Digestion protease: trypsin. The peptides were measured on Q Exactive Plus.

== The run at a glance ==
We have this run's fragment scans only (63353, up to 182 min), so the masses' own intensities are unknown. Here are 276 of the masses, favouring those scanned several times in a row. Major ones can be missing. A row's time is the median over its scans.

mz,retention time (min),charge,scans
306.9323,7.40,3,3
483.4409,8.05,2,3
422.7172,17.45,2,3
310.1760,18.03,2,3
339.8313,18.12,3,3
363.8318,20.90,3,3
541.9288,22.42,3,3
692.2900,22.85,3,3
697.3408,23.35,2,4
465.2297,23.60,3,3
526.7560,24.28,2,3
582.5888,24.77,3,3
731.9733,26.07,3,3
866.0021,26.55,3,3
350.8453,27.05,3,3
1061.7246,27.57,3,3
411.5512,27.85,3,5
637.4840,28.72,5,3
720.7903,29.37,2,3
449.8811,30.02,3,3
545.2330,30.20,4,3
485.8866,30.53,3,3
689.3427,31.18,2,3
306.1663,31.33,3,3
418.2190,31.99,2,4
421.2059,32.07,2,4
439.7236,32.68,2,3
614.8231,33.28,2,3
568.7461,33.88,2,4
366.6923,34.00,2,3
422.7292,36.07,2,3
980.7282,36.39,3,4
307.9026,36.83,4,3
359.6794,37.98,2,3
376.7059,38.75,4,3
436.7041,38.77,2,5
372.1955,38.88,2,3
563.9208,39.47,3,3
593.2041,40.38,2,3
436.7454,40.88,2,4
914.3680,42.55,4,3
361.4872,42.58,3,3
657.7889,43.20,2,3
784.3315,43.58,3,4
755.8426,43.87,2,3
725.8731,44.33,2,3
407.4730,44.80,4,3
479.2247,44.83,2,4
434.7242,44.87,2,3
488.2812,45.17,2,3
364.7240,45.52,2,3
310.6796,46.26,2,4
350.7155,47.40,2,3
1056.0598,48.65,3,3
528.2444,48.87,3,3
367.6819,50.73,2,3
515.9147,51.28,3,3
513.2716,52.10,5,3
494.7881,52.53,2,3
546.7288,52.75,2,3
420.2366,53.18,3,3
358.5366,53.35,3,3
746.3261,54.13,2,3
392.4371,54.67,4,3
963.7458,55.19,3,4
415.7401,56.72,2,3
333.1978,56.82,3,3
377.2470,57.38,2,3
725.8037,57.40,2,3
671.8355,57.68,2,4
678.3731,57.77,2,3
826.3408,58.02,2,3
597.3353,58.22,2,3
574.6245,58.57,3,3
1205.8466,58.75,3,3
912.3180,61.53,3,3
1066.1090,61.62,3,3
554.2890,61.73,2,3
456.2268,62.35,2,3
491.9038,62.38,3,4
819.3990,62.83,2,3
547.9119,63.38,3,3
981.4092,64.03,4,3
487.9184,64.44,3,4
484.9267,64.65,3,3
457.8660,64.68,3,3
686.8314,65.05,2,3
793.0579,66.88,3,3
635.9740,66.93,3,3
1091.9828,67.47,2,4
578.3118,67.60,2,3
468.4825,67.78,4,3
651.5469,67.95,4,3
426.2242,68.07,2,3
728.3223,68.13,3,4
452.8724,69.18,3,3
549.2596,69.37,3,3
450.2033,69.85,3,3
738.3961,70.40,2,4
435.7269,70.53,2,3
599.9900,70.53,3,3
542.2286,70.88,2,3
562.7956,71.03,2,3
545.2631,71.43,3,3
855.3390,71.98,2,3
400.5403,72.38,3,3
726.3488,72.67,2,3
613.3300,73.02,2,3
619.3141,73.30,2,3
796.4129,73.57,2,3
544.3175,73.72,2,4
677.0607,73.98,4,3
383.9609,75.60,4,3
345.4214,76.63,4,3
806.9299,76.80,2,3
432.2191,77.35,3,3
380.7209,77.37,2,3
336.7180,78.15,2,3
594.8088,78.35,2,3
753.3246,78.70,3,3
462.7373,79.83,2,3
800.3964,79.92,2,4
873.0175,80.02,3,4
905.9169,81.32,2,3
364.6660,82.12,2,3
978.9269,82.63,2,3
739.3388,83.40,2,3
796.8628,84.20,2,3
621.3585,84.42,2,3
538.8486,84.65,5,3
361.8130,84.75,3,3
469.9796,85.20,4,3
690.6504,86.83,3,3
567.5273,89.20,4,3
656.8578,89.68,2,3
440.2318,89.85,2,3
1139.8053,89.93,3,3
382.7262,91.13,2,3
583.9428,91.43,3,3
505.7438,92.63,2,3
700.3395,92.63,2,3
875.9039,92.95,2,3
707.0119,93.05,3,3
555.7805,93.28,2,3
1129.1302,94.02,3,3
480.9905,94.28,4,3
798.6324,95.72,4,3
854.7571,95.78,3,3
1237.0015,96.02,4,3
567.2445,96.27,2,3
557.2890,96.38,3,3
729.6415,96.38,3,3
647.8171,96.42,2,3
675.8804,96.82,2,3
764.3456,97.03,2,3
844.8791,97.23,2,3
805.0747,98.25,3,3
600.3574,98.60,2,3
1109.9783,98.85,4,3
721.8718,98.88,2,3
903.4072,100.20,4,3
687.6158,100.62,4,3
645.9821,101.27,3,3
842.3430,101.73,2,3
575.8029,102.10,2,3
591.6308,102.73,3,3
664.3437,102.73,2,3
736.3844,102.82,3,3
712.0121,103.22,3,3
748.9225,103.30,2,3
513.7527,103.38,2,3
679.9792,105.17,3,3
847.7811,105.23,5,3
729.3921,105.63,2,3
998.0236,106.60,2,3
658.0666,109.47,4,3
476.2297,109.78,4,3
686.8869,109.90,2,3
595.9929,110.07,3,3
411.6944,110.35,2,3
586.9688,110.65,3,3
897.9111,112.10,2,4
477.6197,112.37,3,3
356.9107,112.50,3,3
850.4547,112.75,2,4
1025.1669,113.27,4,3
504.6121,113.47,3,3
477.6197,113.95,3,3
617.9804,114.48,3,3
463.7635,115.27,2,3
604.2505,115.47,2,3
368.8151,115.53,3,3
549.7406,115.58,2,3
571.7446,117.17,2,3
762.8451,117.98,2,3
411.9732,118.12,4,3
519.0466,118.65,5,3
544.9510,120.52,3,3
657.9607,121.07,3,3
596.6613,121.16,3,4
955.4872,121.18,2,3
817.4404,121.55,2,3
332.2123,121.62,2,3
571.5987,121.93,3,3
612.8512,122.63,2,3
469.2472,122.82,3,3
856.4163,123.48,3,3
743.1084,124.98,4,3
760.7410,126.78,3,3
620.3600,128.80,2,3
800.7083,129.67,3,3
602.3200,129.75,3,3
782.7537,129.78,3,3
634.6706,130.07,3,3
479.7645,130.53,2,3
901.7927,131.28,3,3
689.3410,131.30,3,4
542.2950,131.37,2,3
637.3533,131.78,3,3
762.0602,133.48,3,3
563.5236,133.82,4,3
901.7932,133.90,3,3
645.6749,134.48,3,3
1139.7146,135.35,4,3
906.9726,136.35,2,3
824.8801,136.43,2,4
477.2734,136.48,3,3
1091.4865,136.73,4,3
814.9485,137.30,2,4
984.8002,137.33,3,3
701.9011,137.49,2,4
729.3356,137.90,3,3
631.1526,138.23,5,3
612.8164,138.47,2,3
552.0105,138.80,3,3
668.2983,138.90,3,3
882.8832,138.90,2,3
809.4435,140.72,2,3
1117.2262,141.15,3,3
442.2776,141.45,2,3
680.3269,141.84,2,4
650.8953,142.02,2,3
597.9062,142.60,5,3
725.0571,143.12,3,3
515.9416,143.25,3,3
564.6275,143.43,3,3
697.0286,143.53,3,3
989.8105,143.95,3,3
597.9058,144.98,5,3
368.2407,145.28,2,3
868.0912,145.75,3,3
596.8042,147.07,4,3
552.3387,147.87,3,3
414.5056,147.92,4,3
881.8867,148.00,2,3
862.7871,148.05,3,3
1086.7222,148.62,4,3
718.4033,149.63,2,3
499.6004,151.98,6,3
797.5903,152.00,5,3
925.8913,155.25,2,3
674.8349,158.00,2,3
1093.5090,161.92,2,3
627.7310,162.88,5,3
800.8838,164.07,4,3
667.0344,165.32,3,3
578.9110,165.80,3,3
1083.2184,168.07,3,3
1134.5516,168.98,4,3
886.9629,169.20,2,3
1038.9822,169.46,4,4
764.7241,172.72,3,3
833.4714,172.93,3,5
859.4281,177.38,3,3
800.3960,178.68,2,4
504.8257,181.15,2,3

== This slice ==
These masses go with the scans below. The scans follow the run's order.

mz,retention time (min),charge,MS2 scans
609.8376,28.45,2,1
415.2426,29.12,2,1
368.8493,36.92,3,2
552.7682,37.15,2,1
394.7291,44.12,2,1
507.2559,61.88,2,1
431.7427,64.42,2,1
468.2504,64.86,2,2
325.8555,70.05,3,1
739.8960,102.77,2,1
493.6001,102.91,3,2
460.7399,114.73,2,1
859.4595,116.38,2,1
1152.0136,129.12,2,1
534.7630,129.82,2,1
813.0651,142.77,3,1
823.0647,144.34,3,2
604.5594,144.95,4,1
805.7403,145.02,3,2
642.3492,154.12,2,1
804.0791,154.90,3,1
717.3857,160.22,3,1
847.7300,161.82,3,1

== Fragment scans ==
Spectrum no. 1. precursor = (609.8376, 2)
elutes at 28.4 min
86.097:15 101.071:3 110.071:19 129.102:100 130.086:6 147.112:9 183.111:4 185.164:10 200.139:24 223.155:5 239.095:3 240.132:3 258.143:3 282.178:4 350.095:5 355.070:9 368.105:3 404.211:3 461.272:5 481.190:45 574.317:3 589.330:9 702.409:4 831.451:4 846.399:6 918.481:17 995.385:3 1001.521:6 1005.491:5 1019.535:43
Ion assignments:
ion	m/z
y1	147.112
y4	461.272
y5	589.330
y6	702.409
y7	831.451
y8	918.481
y9	1019.535
y10^2+	574.317
b2	200.139
y1-H2O	129.102
y1-NH3	130.086
y9-H2O	1001.521
b2-NH3	183.111
imm. L/I	86.097
imm. Q	101.071
Hits:
#1 AKTSEIQSQVK: almost certain

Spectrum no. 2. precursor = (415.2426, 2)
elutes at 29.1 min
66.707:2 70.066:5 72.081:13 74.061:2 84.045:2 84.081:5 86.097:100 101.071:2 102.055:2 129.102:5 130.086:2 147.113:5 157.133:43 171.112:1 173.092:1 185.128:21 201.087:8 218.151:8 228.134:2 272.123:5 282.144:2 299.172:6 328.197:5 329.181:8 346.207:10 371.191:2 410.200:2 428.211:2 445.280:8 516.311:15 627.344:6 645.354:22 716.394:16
Ion assignments:
ion	m/z
y1	147.113
y2	218.151
y3	346.207
y4	445.280
y5	516.311
y6	645.354
y7	716.394
b2	185.128
y1-H2O	129.102
y1-NH3	130.086
y3-H2O	328.197
y3-NH3	329.181
y6-H2O	627.344
a2	157.133
internal AV	171.112
internal AE-CO	173.092
internal AE	201.087
internal VQ	228.134
internal AEA	272.123
internal AVQ	299.172
internal AEAV	371.191
internal EAVQ	428.211
imm. V	72.081
imm. E-H2O	84.045
imm. K-NH3	84.081
imm. L/I	86.097
imm. Q	101.071
imm. E	102.055
Hits:
#1 LAEAVQAK: almost certain

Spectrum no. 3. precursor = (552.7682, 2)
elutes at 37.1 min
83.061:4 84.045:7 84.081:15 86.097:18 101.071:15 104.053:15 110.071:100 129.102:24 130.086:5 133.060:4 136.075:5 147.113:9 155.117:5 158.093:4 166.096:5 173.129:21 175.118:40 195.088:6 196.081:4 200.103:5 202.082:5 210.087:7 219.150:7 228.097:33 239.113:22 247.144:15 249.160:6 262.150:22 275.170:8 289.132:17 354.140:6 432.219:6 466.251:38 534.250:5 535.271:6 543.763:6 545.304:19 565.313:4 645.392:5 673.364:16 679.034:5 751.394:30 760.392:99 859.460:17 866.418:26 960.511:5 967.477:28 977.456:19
Ion assignments:
ion	m/z
y1	175.118
y4	466.251
y5	565.313
y6	751.394
y7	866.418
y8	967.477
b2	239.113
b3	354.140
y1-NH3	158.093
p-H2O^2+	543.763
imm. H	110.071
Hits:
#1 HTDWVPHGR: almost certain

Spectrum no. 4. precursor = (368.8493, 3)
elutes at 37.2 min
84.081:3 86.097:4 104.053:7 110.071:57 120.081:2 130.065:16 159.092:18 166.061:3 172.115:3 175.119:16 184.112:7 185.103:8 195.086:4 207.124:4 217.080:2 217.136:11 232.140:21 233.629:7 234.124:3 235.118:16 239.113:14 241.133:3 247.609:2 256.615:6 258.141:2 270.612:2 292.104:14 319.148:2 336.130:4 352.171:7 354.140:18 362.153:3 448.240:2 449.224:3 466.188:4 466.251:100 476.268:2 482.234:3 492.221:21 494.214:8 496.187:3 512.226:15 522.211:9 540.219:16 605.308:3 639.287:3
The same neutral mass as scan 3, at another charge and at about the same time. The peaks in common include that scan's b2, b3, y1 and y4.
Ion assignments:
ion	m/z
y1	175.119
y2	232.140
y3^2+	185.103
y4	466.251
y4^2+	233.629
b2	239.113
b3	354.140
b4	540.219
b4^2+	270.612
b5	639.287
y3-NH3	352.171
y4-H2O	448.240
y4-NH3	449.224
b3-H2O	336.130
b4-H2O	522.211
a4	512.226
internal HG	195.086
internal PH-CO	207.124
internal TD	217.080
internal PH	235.118
imm. H	110.071
imm. W	159.092
Hits:
#1 HTDWVPHGR: almost certain

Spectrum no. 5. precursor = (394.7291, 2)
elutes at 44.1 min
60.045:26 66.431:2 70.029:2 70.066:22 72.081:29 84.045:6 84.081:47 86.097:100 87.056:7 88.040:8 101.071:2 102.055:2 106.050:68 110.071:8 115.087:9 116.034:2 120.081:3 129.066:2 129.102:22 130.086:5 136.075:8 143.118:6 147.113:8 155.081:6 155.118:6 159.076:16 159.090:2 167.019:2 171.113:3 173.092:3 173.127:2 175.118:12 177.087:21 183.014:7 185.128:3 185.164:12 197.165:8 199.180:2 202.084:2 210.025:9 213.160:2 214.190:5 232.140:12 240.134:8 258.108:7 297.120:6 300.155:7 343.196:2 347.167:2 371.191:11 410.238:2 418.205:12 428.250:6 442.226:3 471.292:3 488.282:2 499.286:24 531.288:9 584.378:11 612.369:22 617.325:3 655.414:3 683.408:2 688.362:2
Ion assignments:
ion	m/z
y1	106.050
y2	177.087
b4	428.250
b5	499.286
b6	612.369
b7	683.408
y1-H2O	88.040
y2-H2O	159.076
y4-H2O	343.196
b4-H2O	410.238
a2	214.190
a5	471.292
a6	584.378
a7	655.414
internal IA	185.128
internal ADA	258.108
internal IAD	300.155
internal IADA	371.191
imm. S	60.045
imm. K-NH3	84.081
imm. L/I	86.097
Hits:
#1 KIADALAS: highly likely

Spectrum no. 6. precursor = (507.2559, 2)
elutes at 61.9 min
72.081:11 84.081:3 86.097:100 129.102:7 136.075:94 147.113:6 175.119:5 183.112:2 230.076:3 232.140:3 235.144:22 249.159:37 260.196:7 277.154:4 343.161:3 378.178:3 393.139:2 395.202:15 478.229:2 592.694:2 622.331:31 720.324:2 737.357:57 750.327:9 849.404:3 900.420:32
Ion assignments:
ion	m/z
y1	175.119
y2	232.140
y3	395.202
y5	622.331
y6	737.357
y7	900.420
b2	277.154
y3-NH3	378.178
y6-NH3	720.324
a2	249.159
internal DN	230.076
internal DNL	343.161
internal YDN	393.139
imm. L/I	86.097
imm. Y	136.075
Hits:
#1 IYDNLYGR: almost certain

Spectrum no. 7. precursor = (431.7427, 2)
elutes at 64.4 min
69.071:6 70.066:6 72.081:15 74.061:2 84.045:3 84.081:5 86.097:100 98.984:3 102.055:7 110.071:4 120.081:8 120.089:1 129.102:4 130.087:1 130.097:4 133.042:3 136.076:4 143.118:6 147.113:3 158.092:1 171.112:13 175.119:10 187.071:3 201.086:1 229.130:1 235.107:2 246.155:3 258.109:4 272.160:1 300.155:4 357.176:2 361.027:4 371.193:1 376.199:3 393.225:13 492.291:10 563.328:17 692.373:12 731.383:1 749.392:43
Ion assignments:
ion	m/z
y1	175.119
y2	246.155
y3	393.225
y4	492.291
y5	563.328
y6	692.373
y7	749.392
b2	171.112
b3	300.155
b4	371.193
y1-NH3	158.092
y2-NH3	229.130
y3-NH3	376.199
y7-H2O	731.383
a2	143.118
a3	272.160
internal GE	187.071
internal EA	201.086
internal GEA	258.109
internal GEAV	357.176
imm. V	72.081
imm. E-H2O	84.045
imm. L/I	86.097
imm. E	102.055
imm. F	120.081
Hits:
#1 IGEAVFAR: almost certain

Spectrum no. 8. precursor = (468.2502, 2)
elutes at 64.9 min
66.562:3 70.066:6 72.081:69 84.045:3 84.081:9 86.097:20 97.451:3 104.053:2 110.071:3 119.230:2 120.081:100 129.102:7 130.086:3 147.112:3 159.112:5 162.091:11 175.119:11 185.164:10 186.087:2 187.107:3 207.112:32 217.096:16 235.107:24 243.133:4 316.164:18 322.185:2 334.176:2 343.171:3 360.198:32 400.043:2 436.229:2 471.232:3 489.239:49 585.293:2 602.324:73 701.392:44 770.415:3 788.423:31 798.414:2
Ion assignments:
ion	m/z
y1	175.119
y3	360.198
y4	489.239
y5	602.324
y6	701.392
y7	788.423
b2	235.107
b3	334.176
y3-NH3	343.171
y4-H2O	471.232
y5-NH3	585.293
y7-H2O	770.415
b2-H2O	217.096
b3-H2O	316.164
a2	207.112
internal SV-CO	159.112
internal GQ	186.087
internal SV	187.107
internal LE	243.133
imm. V	72.081
imm. E-H2O	84.045
imm. L/I	86.097
imm. F	120.081
Hits:
#1 FSVLEGQR: almost certain

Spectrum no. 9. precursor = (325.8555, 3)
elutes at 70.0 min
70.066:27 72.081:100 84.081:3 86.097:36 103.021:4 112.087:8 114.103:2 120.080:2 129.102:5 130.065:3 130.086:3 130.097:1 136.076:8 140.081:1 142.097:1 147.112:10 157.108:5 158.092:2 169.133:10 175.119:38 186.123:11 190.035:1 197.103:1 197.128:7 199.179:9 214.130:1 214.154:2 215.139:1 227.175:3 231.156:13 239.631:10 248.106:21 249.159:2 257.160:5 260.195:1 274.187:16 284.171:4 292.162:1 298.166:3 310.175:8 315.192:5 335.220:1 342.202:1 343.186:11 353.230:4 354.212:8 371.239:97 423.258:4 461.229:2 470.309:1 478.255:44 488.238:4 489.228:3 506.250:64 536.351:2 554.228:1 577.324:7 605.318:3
Ion assignments:
ion	m/z
y1	175.119
y2	274.187
y3	371.239
y3^2+	186.123
y4	470.309
b2	343.186
b3	506.250
b4	605.318
y1-H2O	157.108
y1-NH3	158.092
y2-NH3	257.160
y3-H2O	353.230
y3-NH3	354.212
b3-H2O	488.238
b3-NH3	489.228
a2	315.192
a3	478.255
a4	577.324
internal VP-CO	169.133
internal VP	197.128
imm. P	70.066
imm. V	72.081
imm. R-NH3	112.087
imm. Y	136.076
Hits:
#1 RWYVPVR: almost certain

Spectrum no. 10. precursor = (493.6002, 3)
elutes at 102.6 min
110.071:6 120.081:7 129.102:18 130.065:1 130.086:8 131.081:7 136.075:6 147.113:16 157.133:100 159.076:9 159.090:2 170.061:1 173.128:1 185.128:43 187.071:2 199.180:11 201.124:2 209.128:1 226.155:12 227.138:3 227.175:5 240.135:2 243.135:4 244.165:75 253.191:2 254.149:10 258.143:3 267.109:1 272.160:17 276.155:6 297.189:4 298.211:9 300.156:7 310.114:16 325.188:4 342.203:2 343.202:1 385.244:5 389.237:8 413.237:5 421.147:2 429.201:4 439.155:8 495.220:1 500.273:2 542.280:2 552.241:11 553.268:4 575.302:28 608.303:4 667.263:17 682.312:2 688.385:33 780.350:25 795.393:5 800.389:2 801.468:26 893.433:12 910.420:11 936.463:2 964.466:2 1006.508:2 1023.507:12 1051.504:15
Ion assignments:
ion	m/z
y1	147.113
y2	244.165
y5	553.268
y6	682.312
y7	795.393
y8	910.420
y9	1023.507
b2	185.128
b3	272.160
b4	343.202
y1-H2O	129.102
y1-NH3	130.086
y2-H2O	226.155
y2-NH3	227.138
b3-H2O	254.149
b4-H2O	325.188
a2	157.133
internal SA-CO	131.081
internal SA	159.076
internal LS-CO	173.128
internal IL-CO	199.180
internal LS	201.124
internal IL	227.175
internal IE	243.135
internal EH	267.109
internal HGD	310.114
internal ILD	342.203
internal LSAI	385.244
internal AILD	413.237
internal EHGD	439.155
internal DIEH	495.220
imm. H	110.071
Hits:
#1 ALSAILDIEHGDPK: almost certain
Probable second peptide in the scan: ALILGELEK [z=2] - y2 276.155, b3 298.211, y3 389.237, y5 575.302, y6 688.385, y7 801.468

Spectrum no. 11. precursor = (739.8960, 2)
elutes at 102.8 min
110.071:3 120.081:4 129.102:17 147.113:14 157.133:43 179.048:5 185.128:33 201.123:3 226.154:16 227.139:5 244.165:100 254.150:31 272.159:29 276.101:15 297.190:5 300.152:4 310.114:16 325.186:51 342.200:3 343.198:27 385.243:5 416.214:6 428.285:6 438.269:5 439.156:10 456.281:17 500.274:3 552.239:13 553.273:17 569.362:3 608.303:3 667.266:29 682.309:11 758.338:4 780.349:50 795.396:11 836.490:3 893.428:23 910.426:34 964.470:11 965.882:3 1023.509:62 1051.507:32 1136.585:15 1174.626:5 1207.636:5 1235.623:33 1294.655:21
Same neutral mass as scan 10, in a different charge state and at about the same time. Shared peaks include scan 10's b4, y1, y2, y5, y6, y7, y8 and y9.
Ion assignments:
ion	m/z
y1	147.113
y2	244.165
y4	416.214
y5	553.273
y6	682.309
y7	795.396
y8	910.426
y9	1023.509
y10	1136.585
y11	1207.636
y12	1294.655
b2	185.128
b3	272.159
b4	343.198
b5	456.281
b6	569.362
b12	1235.623
y1-H2O	129.102
y2-H2O	226.154
y2-NH3	227.139
b3-H2O	254.150
b4-H2O	325.186
b5-H2O	438.269
a2	157.133
a5	428.285
internal LS	201.123
internal HGD	310.114
internal ILD	342.200
internal LSAI	385.243
internal EHGD	439.156
imm. H	110.071
Hits:
#1 ALSAILDIEHGDPK: almost certain

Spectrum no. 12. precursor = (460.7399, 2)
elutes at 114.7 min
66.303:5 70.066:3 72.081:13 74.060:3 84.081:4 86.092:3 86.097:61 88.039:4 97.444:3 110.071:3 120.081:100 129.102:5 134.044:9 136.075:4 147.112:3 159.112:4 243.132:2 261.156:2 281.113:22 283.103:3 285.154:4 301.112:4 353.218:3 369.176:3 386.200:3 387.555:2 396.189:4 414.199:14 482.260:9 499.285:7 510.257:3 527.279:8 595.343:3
Ion assignments:
ion	m/z
y1	134.044
y2	281.113
b2	243.132
b4	414.199
b5	527.279
b4-H2O	396.189
b5-NH3	510.257
a4	386.200
a5	499.285
internal EGN-H2O	283.103
internal GNL	285.154
internal EGN	301.112
imm. L/I	86.097
imm. D	88.039
imm. F	120.081
Hits:
#1 IEGNLIFD: almost certain

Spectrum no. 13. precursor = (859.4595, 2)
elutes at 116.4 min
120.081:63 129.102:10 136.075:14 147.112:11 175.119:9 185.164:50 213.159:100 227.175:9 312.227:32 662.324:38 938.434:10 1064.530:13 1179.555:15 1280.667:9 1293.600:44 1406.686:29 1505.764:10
Ion assignments:
ion	m/z
y1	147.112
y9	1064.530
y10	1179.555
y11	1293.600
y12	1406.686
y13	1505.764
b2	213.159
b3	312.227
y1-H2O	129.102
a2	185.164
imm. F	120.081
Hits:
#1 VIVLNDSNFDQNVLK: highly likely

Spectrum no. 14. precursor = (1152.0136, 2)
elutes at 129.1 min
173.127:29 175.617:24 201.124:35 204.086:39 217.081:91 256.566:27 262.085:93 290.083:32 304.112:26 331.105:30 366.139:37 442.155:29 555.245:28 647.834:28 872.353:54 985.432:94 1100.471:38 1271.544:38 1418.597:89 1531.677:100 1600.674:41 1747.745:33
Ion assignments:
ion	m/z
b2	262.085
b8	872.353
b9	985.432
b10	1100.471
b12	1271.544
b13	1418.597
b14	1531.677
b16	1747.745
b3-H2O	331.105
internal LS-CO	173.127
internal LS	201.124
internal SE	217.081
internal SES	304.112
Hits:
#1 TC(+57.02)SASDIHIDNGFLSESSSIY: highly likely

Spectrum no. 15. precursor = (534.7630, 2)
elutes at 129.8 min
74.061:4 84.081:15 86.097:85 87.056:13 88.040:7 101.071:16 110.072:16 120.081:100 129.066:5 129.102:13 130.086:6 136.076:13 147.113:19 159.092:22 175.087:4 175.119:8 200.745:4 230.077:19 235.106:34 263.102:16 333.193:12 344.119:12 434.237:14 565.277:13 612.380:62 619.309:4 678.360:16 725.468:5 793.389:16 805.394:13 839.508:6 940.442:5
Ion assignments:
ion	m/z
y1	147.113
y2	333.193
y3	434.237
y4	565.277
y5	678.360
y6	793.389
y7	940.442
b2	129.066
y1-H2O	129.102
y1-NH3	130.086
a2	101.071
internal FD-CO	235.106
internal FD	263.102
imm. T	74.061
imm. K-NH3	84.081
imm. L/I	86.097
imm. D	88.040
imm. F	120.081
imm. W	159.092
Hits:
#1 GAFDIMTWK: almost certain

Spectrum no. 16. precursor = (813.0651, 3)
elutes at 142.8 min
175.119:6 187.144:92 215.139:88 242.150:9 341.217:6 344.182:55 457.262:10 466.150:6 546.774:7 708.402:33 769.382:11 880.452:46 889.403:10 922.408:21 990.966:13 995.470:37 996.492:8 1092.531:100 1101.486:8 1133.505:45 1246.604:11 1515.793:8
Ion assignments:
ion	m/z
y1	175.119
y6	708.402
y8	880.452
y9	995.470
y10	1092.531
y10^2+	546.774
y14	1515.793
y19^2+	990.966
b2	215.139
b3	344.182
b4	457.262
b9	922.408
b11	1133.505
b12	1246.604
a2	187.144
Hits:
#1 TLEIPGSSDPNIVPDGDFSSLVR with a sodium ion in place of a proton (+21.982 Da); the site is not settled: highly likely

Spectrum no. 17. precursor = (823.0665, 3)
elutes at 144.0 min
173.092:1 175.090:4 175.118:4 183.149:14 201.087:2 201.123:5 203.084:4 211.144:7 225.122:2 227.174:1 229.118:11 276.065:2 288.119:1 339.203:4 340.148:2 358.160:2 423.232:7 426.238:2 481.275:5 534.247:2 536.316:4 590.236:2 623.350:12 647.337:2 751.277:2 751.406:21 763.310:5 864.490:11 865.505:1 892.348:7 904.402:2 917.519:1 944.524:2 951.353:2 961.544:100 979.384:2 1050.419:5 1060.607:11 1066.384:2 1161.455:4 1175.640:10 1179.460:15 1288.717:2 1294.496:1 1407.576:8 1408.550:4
Ion assignments:
ion	m/z
y1	175.118
y3	423.232
y4	536.316
y5	623.350
y6	751.406
y7	864.490
y8	961.544
y8^2+	481.275
y9	1060.607
y10	1175.640
y11	1288.717
b2	229.118
b6	763.310
b7	892.348
b8	979.384
b9	1050.419
b10	1179.460
b10^2+	590.236
b12	1407.576
y8-NH3	944.524
b10-H2O	1161.455
a2	201.123
internal AE-CO	173.092
internal PI-CO	183.149
internal AE	201.087
internal PI	211.144
internal DC(+57.02)	276.065
internal ESA	288.119
internal PIQ	339.203
internal ELD-H2O	340.148
internal ELD	358.160
Hits:
#1 IDC(+57.02)DKMESAELDVPIQSIFTR: almost certain

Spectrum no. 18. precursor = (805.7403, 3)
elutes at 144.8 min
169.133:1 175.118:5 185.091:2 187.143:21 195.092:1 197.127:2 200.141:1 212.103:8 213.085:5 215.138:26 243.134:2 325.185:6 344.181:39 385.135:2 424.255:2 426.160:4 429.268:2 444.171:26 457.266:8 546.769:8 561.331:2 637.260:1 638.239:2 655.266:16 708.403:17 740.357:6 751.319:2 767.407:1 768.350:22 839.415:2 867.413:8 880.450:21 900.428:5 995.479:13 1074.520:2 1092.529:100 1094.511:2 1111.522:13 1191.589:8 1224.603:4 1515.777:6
Compared with scan 16, this peptide measures about 21.97 Da lighter. Shared peaks include scan 16's b4, y1, y6, y8, y9, y10, y10^2+ and y14. Moved by the same mass: scan 16's b9 to 900.428, b11 to 1111.522, b12 to 1224.603.
Ion assignments:
ion	m/z
y1	175.118
y5	561.331
y6	708.403
y8	880.450
y9	995.479
y10	1092.529
y10^2+	546.769
y11	1191.589
y14	1515.777
b2	215.138
b3	344.181
b4	457.266
b9	900.428
b11	1111.522
b12	1224.603
y10-H2O	1074.520
b2-H2O	197.127
a2	187.143
a4	429.268
internal DP-CO	185.091
internal PN	212.103
internal DP	213.085
internal LE	243.134
internal PNI	325.185
internal PDGD	385.135
internal PNIV	424.255
internal PGSSD	444.171
Hits:
#1 TLEIPGSSDPNIVPDGDFSSLVR: almost certain

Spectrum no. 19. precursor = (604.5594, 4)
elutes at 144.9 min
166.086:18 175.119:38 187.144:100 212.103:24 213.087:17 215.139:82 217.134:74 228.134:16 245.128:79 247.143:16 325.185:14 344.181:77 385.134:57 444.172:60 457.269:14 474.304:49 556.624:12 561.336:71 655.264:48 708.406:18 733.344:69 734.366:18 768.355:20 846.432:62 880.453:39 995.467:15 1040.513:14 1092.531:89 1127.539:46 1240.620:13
Same neutral mass as scan 18, in a different charge state and at about the same time. The peaks in common include that scan's b2, b3, b4, y1, y5, y6, y8 and y10.
Ion assignments:
ion	m/z
y1	175.119
y4	474.304
y5	561.336
y6	708.406
y8	880.453
y10	1092.531
b2	215.139
b3	344.181
b4	457.269
a2	187.144
internal PN	212.103
internal DP	213.087
internal NI	228.134
internal PNI	325.185
internal PDGD	385.134
internal PGSSD	444.172
Hits:
#1 TLEIPGSSDPNIVPDGDFSSLVR: highly likely

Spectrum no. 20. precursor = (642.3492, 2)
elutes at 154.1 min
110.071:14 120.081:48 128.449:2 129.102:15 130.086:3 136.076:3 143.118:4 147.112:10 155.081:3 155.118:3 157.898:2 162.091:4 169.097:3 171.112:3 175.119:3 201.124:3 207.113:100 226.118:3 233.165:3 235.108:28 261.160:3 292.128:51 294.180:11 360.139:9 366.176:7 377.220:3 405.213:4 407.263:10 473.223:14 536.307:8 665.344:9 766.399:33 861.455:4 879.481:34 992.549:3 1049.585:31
Ion assignments:
ion	m/z
y1	147.112
y2	294.180
y3	407.263
y4	536.307
y5	665.344
y6	766.399
y7	879.481
y8	992.549
y9	1049.585
b2	235.108
b3	292.128
b4	405.213
y1-H2O	129.102
y1-NH3	130.086
y7-H2O	861.455
a2	207.113
a4	377.220
internal GL-CO	143.118
internal GL	171.112
internal LF-CO	233.165
internal LF	261.160
internal TEE	360.139
internal LTEE	473.223
imm. F	120.081
Hits:
#1 SFGLLTEELFK: almost certain

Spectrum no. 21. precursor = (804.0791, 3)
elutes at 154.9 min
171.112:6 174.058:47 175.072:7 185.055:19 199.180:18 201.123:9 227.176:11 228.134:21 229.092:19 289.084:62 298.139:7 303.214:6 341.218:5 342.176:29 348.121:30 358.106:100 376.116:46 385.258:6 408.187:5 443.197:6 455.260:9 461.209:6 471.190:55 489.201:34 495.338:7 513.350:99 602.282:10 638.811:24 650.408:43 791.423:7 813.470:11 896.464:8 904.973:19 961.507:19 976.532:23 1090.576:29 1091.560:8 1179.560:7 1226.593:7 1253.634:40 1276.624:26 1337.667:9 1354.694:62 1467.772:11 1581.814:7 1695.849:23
Ion assignments:
ion	m/z
y2	303.214
y4	513.350
y5	650.408
y6	813.470
y7	976.532
y8	1090.576
y9	1253.634
y10	1354.694
y11	1467.772
y12	1581.814
y13	1695.849
y14^2+	904.973
y15^2+	961.507
b1	174.058
b2	289.084
b3	376.116
b4	489.201
b5	602.282
y4-H2O	495.338
y10-NH3	1337.667
y14-NH3^2+	896.464
b3-H2O	358.106
b4-H2O	471.190
a3	348.121
internal II-CO	199.180
internal SI	201.123
internal II	227.176
internal IN	228.134
internal NN	229.092
internal IIN	341.218
internal INN	342.176
internal IINN	455.260
Hits:
#1 (+42.01)-MDSIIINNLTYNYYHPLRK: almost certain

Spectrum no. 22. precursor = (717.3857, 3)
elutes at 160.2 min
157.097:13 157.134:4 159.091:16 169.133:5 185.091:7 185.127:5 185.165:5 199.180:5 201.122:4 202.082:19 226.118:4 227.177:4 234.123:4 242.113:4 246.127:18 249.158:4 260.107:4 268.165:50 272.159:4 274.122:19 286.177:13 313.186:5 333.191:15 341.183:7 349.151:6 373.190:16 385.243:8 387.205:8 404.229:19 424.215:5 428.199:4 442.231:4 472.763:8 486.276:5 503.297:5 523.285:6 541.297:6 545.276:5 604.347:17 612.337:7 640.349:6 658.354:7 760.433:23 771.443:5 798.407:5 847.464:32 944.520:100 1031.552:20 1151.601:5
Ion assignments:
ion	m/z
y2	333.191
y3	404.229
y4	503.297
y5	604.347
y7	760.433
y8	847.464
y9	944.520
y9^2+	472.763
y10	1031.552
b3	286.177
b4	385.243
b5	545.276
b6	658.354
b7	771.443
y3-NH3	387.205
y4-NH3	486.276
b3-H2O	268.165
b6-H2O	640.349
internal GV	157.097
internal SP	185.091
internal LI-CO	199.180
internal IS	201.122
internal SN	202.082
internal LI	227.177
internal PSG	242.113
internal C(+57.02)L-CO	246.127
internal VC(+57.02)	260.107
internal TVA	272.159
internal C(+57.02)L	274.122
internal PSGV	341.183
internal SNF	349.151
internal LVC(+57.02)	373.190
internal PSGVT	442.231
internal PSGVTV	541.297
imm. W	159.091
Hits:
#1 ATLVC(+57.02)LISNFSPSGVTVAWK: highly likely

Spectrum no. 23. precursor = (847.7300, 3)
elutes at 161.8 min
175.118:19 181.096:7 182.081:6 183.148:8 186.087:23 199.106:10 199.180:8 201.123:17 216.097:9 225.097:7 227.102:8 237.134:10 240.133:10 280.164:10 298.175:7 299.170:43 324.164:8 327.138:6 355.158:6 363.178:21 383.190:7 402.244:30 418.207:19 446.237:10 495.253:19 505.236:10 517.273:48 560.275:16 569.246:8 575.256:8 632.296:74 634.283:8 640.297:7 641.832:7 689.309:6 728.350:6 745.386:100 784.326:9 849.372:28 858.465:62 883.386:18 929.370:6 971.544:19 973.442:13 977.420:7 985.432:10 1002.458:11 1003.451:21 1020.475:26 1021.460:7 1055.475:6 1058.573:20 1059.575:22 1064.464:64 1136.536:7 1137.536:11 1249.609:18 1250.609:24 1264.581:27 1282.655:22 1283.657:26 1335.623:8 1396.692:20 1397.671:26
Ion assignments:
ion	m/z
y1	182.081
y3	418.207
y4	505.236
y5	634.283
y7	849.372
y8	977.420
y9	1064.464
y11	1264.581
y12	1335.623
b2	186.087
b3	299.170
b4	446.237
b9	1020.475
b9-H2O	1002.458
b9-NH3	1003.451
internal SHV	324.164
Hits:
#1 NALFC(+57.02)LETAWASISQSQESHVY: almost certain

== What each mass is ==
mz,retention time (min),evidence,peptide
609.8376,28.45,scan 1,AKTSEIQSQVK
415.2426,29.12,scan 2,LAEAVQAK
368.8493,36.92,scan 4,HTDWVPHGR
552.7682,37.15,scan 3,HTDWVPHGR
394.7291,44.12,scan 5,KIADALAS
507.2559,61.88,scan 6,IYDNLYGR
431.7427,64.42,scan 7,IGEAVFAR
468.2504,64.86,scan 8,FSVLEGQR
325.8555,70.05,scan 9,RWYVPVR
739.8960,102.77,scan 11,ALSAILDIEHGDPK
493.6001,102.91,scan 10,ALSAILDIEHGDPK
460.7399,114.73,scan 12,IEGNLIFD
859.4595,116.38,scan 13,VIVLNDSNFDQNVLK
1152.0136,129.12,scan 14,TC(+57.02)SASDIHIDNGFLSESSSIY
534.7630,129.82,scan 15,GAFDIMTWK
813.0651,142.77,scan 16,"TLEIPGSSDPNIVPDGDFSSLVR plus a sodium ion in place of a proton (+21.982 Da), site not determined"
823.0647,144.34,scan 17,IDC(+57.02)DKMESAELDVPIQSIFTR
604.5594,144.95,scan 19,TLEIPGSSDPNIVPDGDFSSLVR
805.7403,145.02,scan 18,TLEIPGSSDPNIVPDGDFSSLVR
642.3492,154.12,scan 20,SFGLLTEELFK
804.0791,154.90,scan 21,(+42.01)-MDSIIINNLTYNYYHPLRK
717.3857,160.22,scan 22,ATLVC(+57.02)LISNFSPSGVTVAWK
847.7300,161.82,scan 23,NALFC(+57.02)LETAWASISQSQESHVY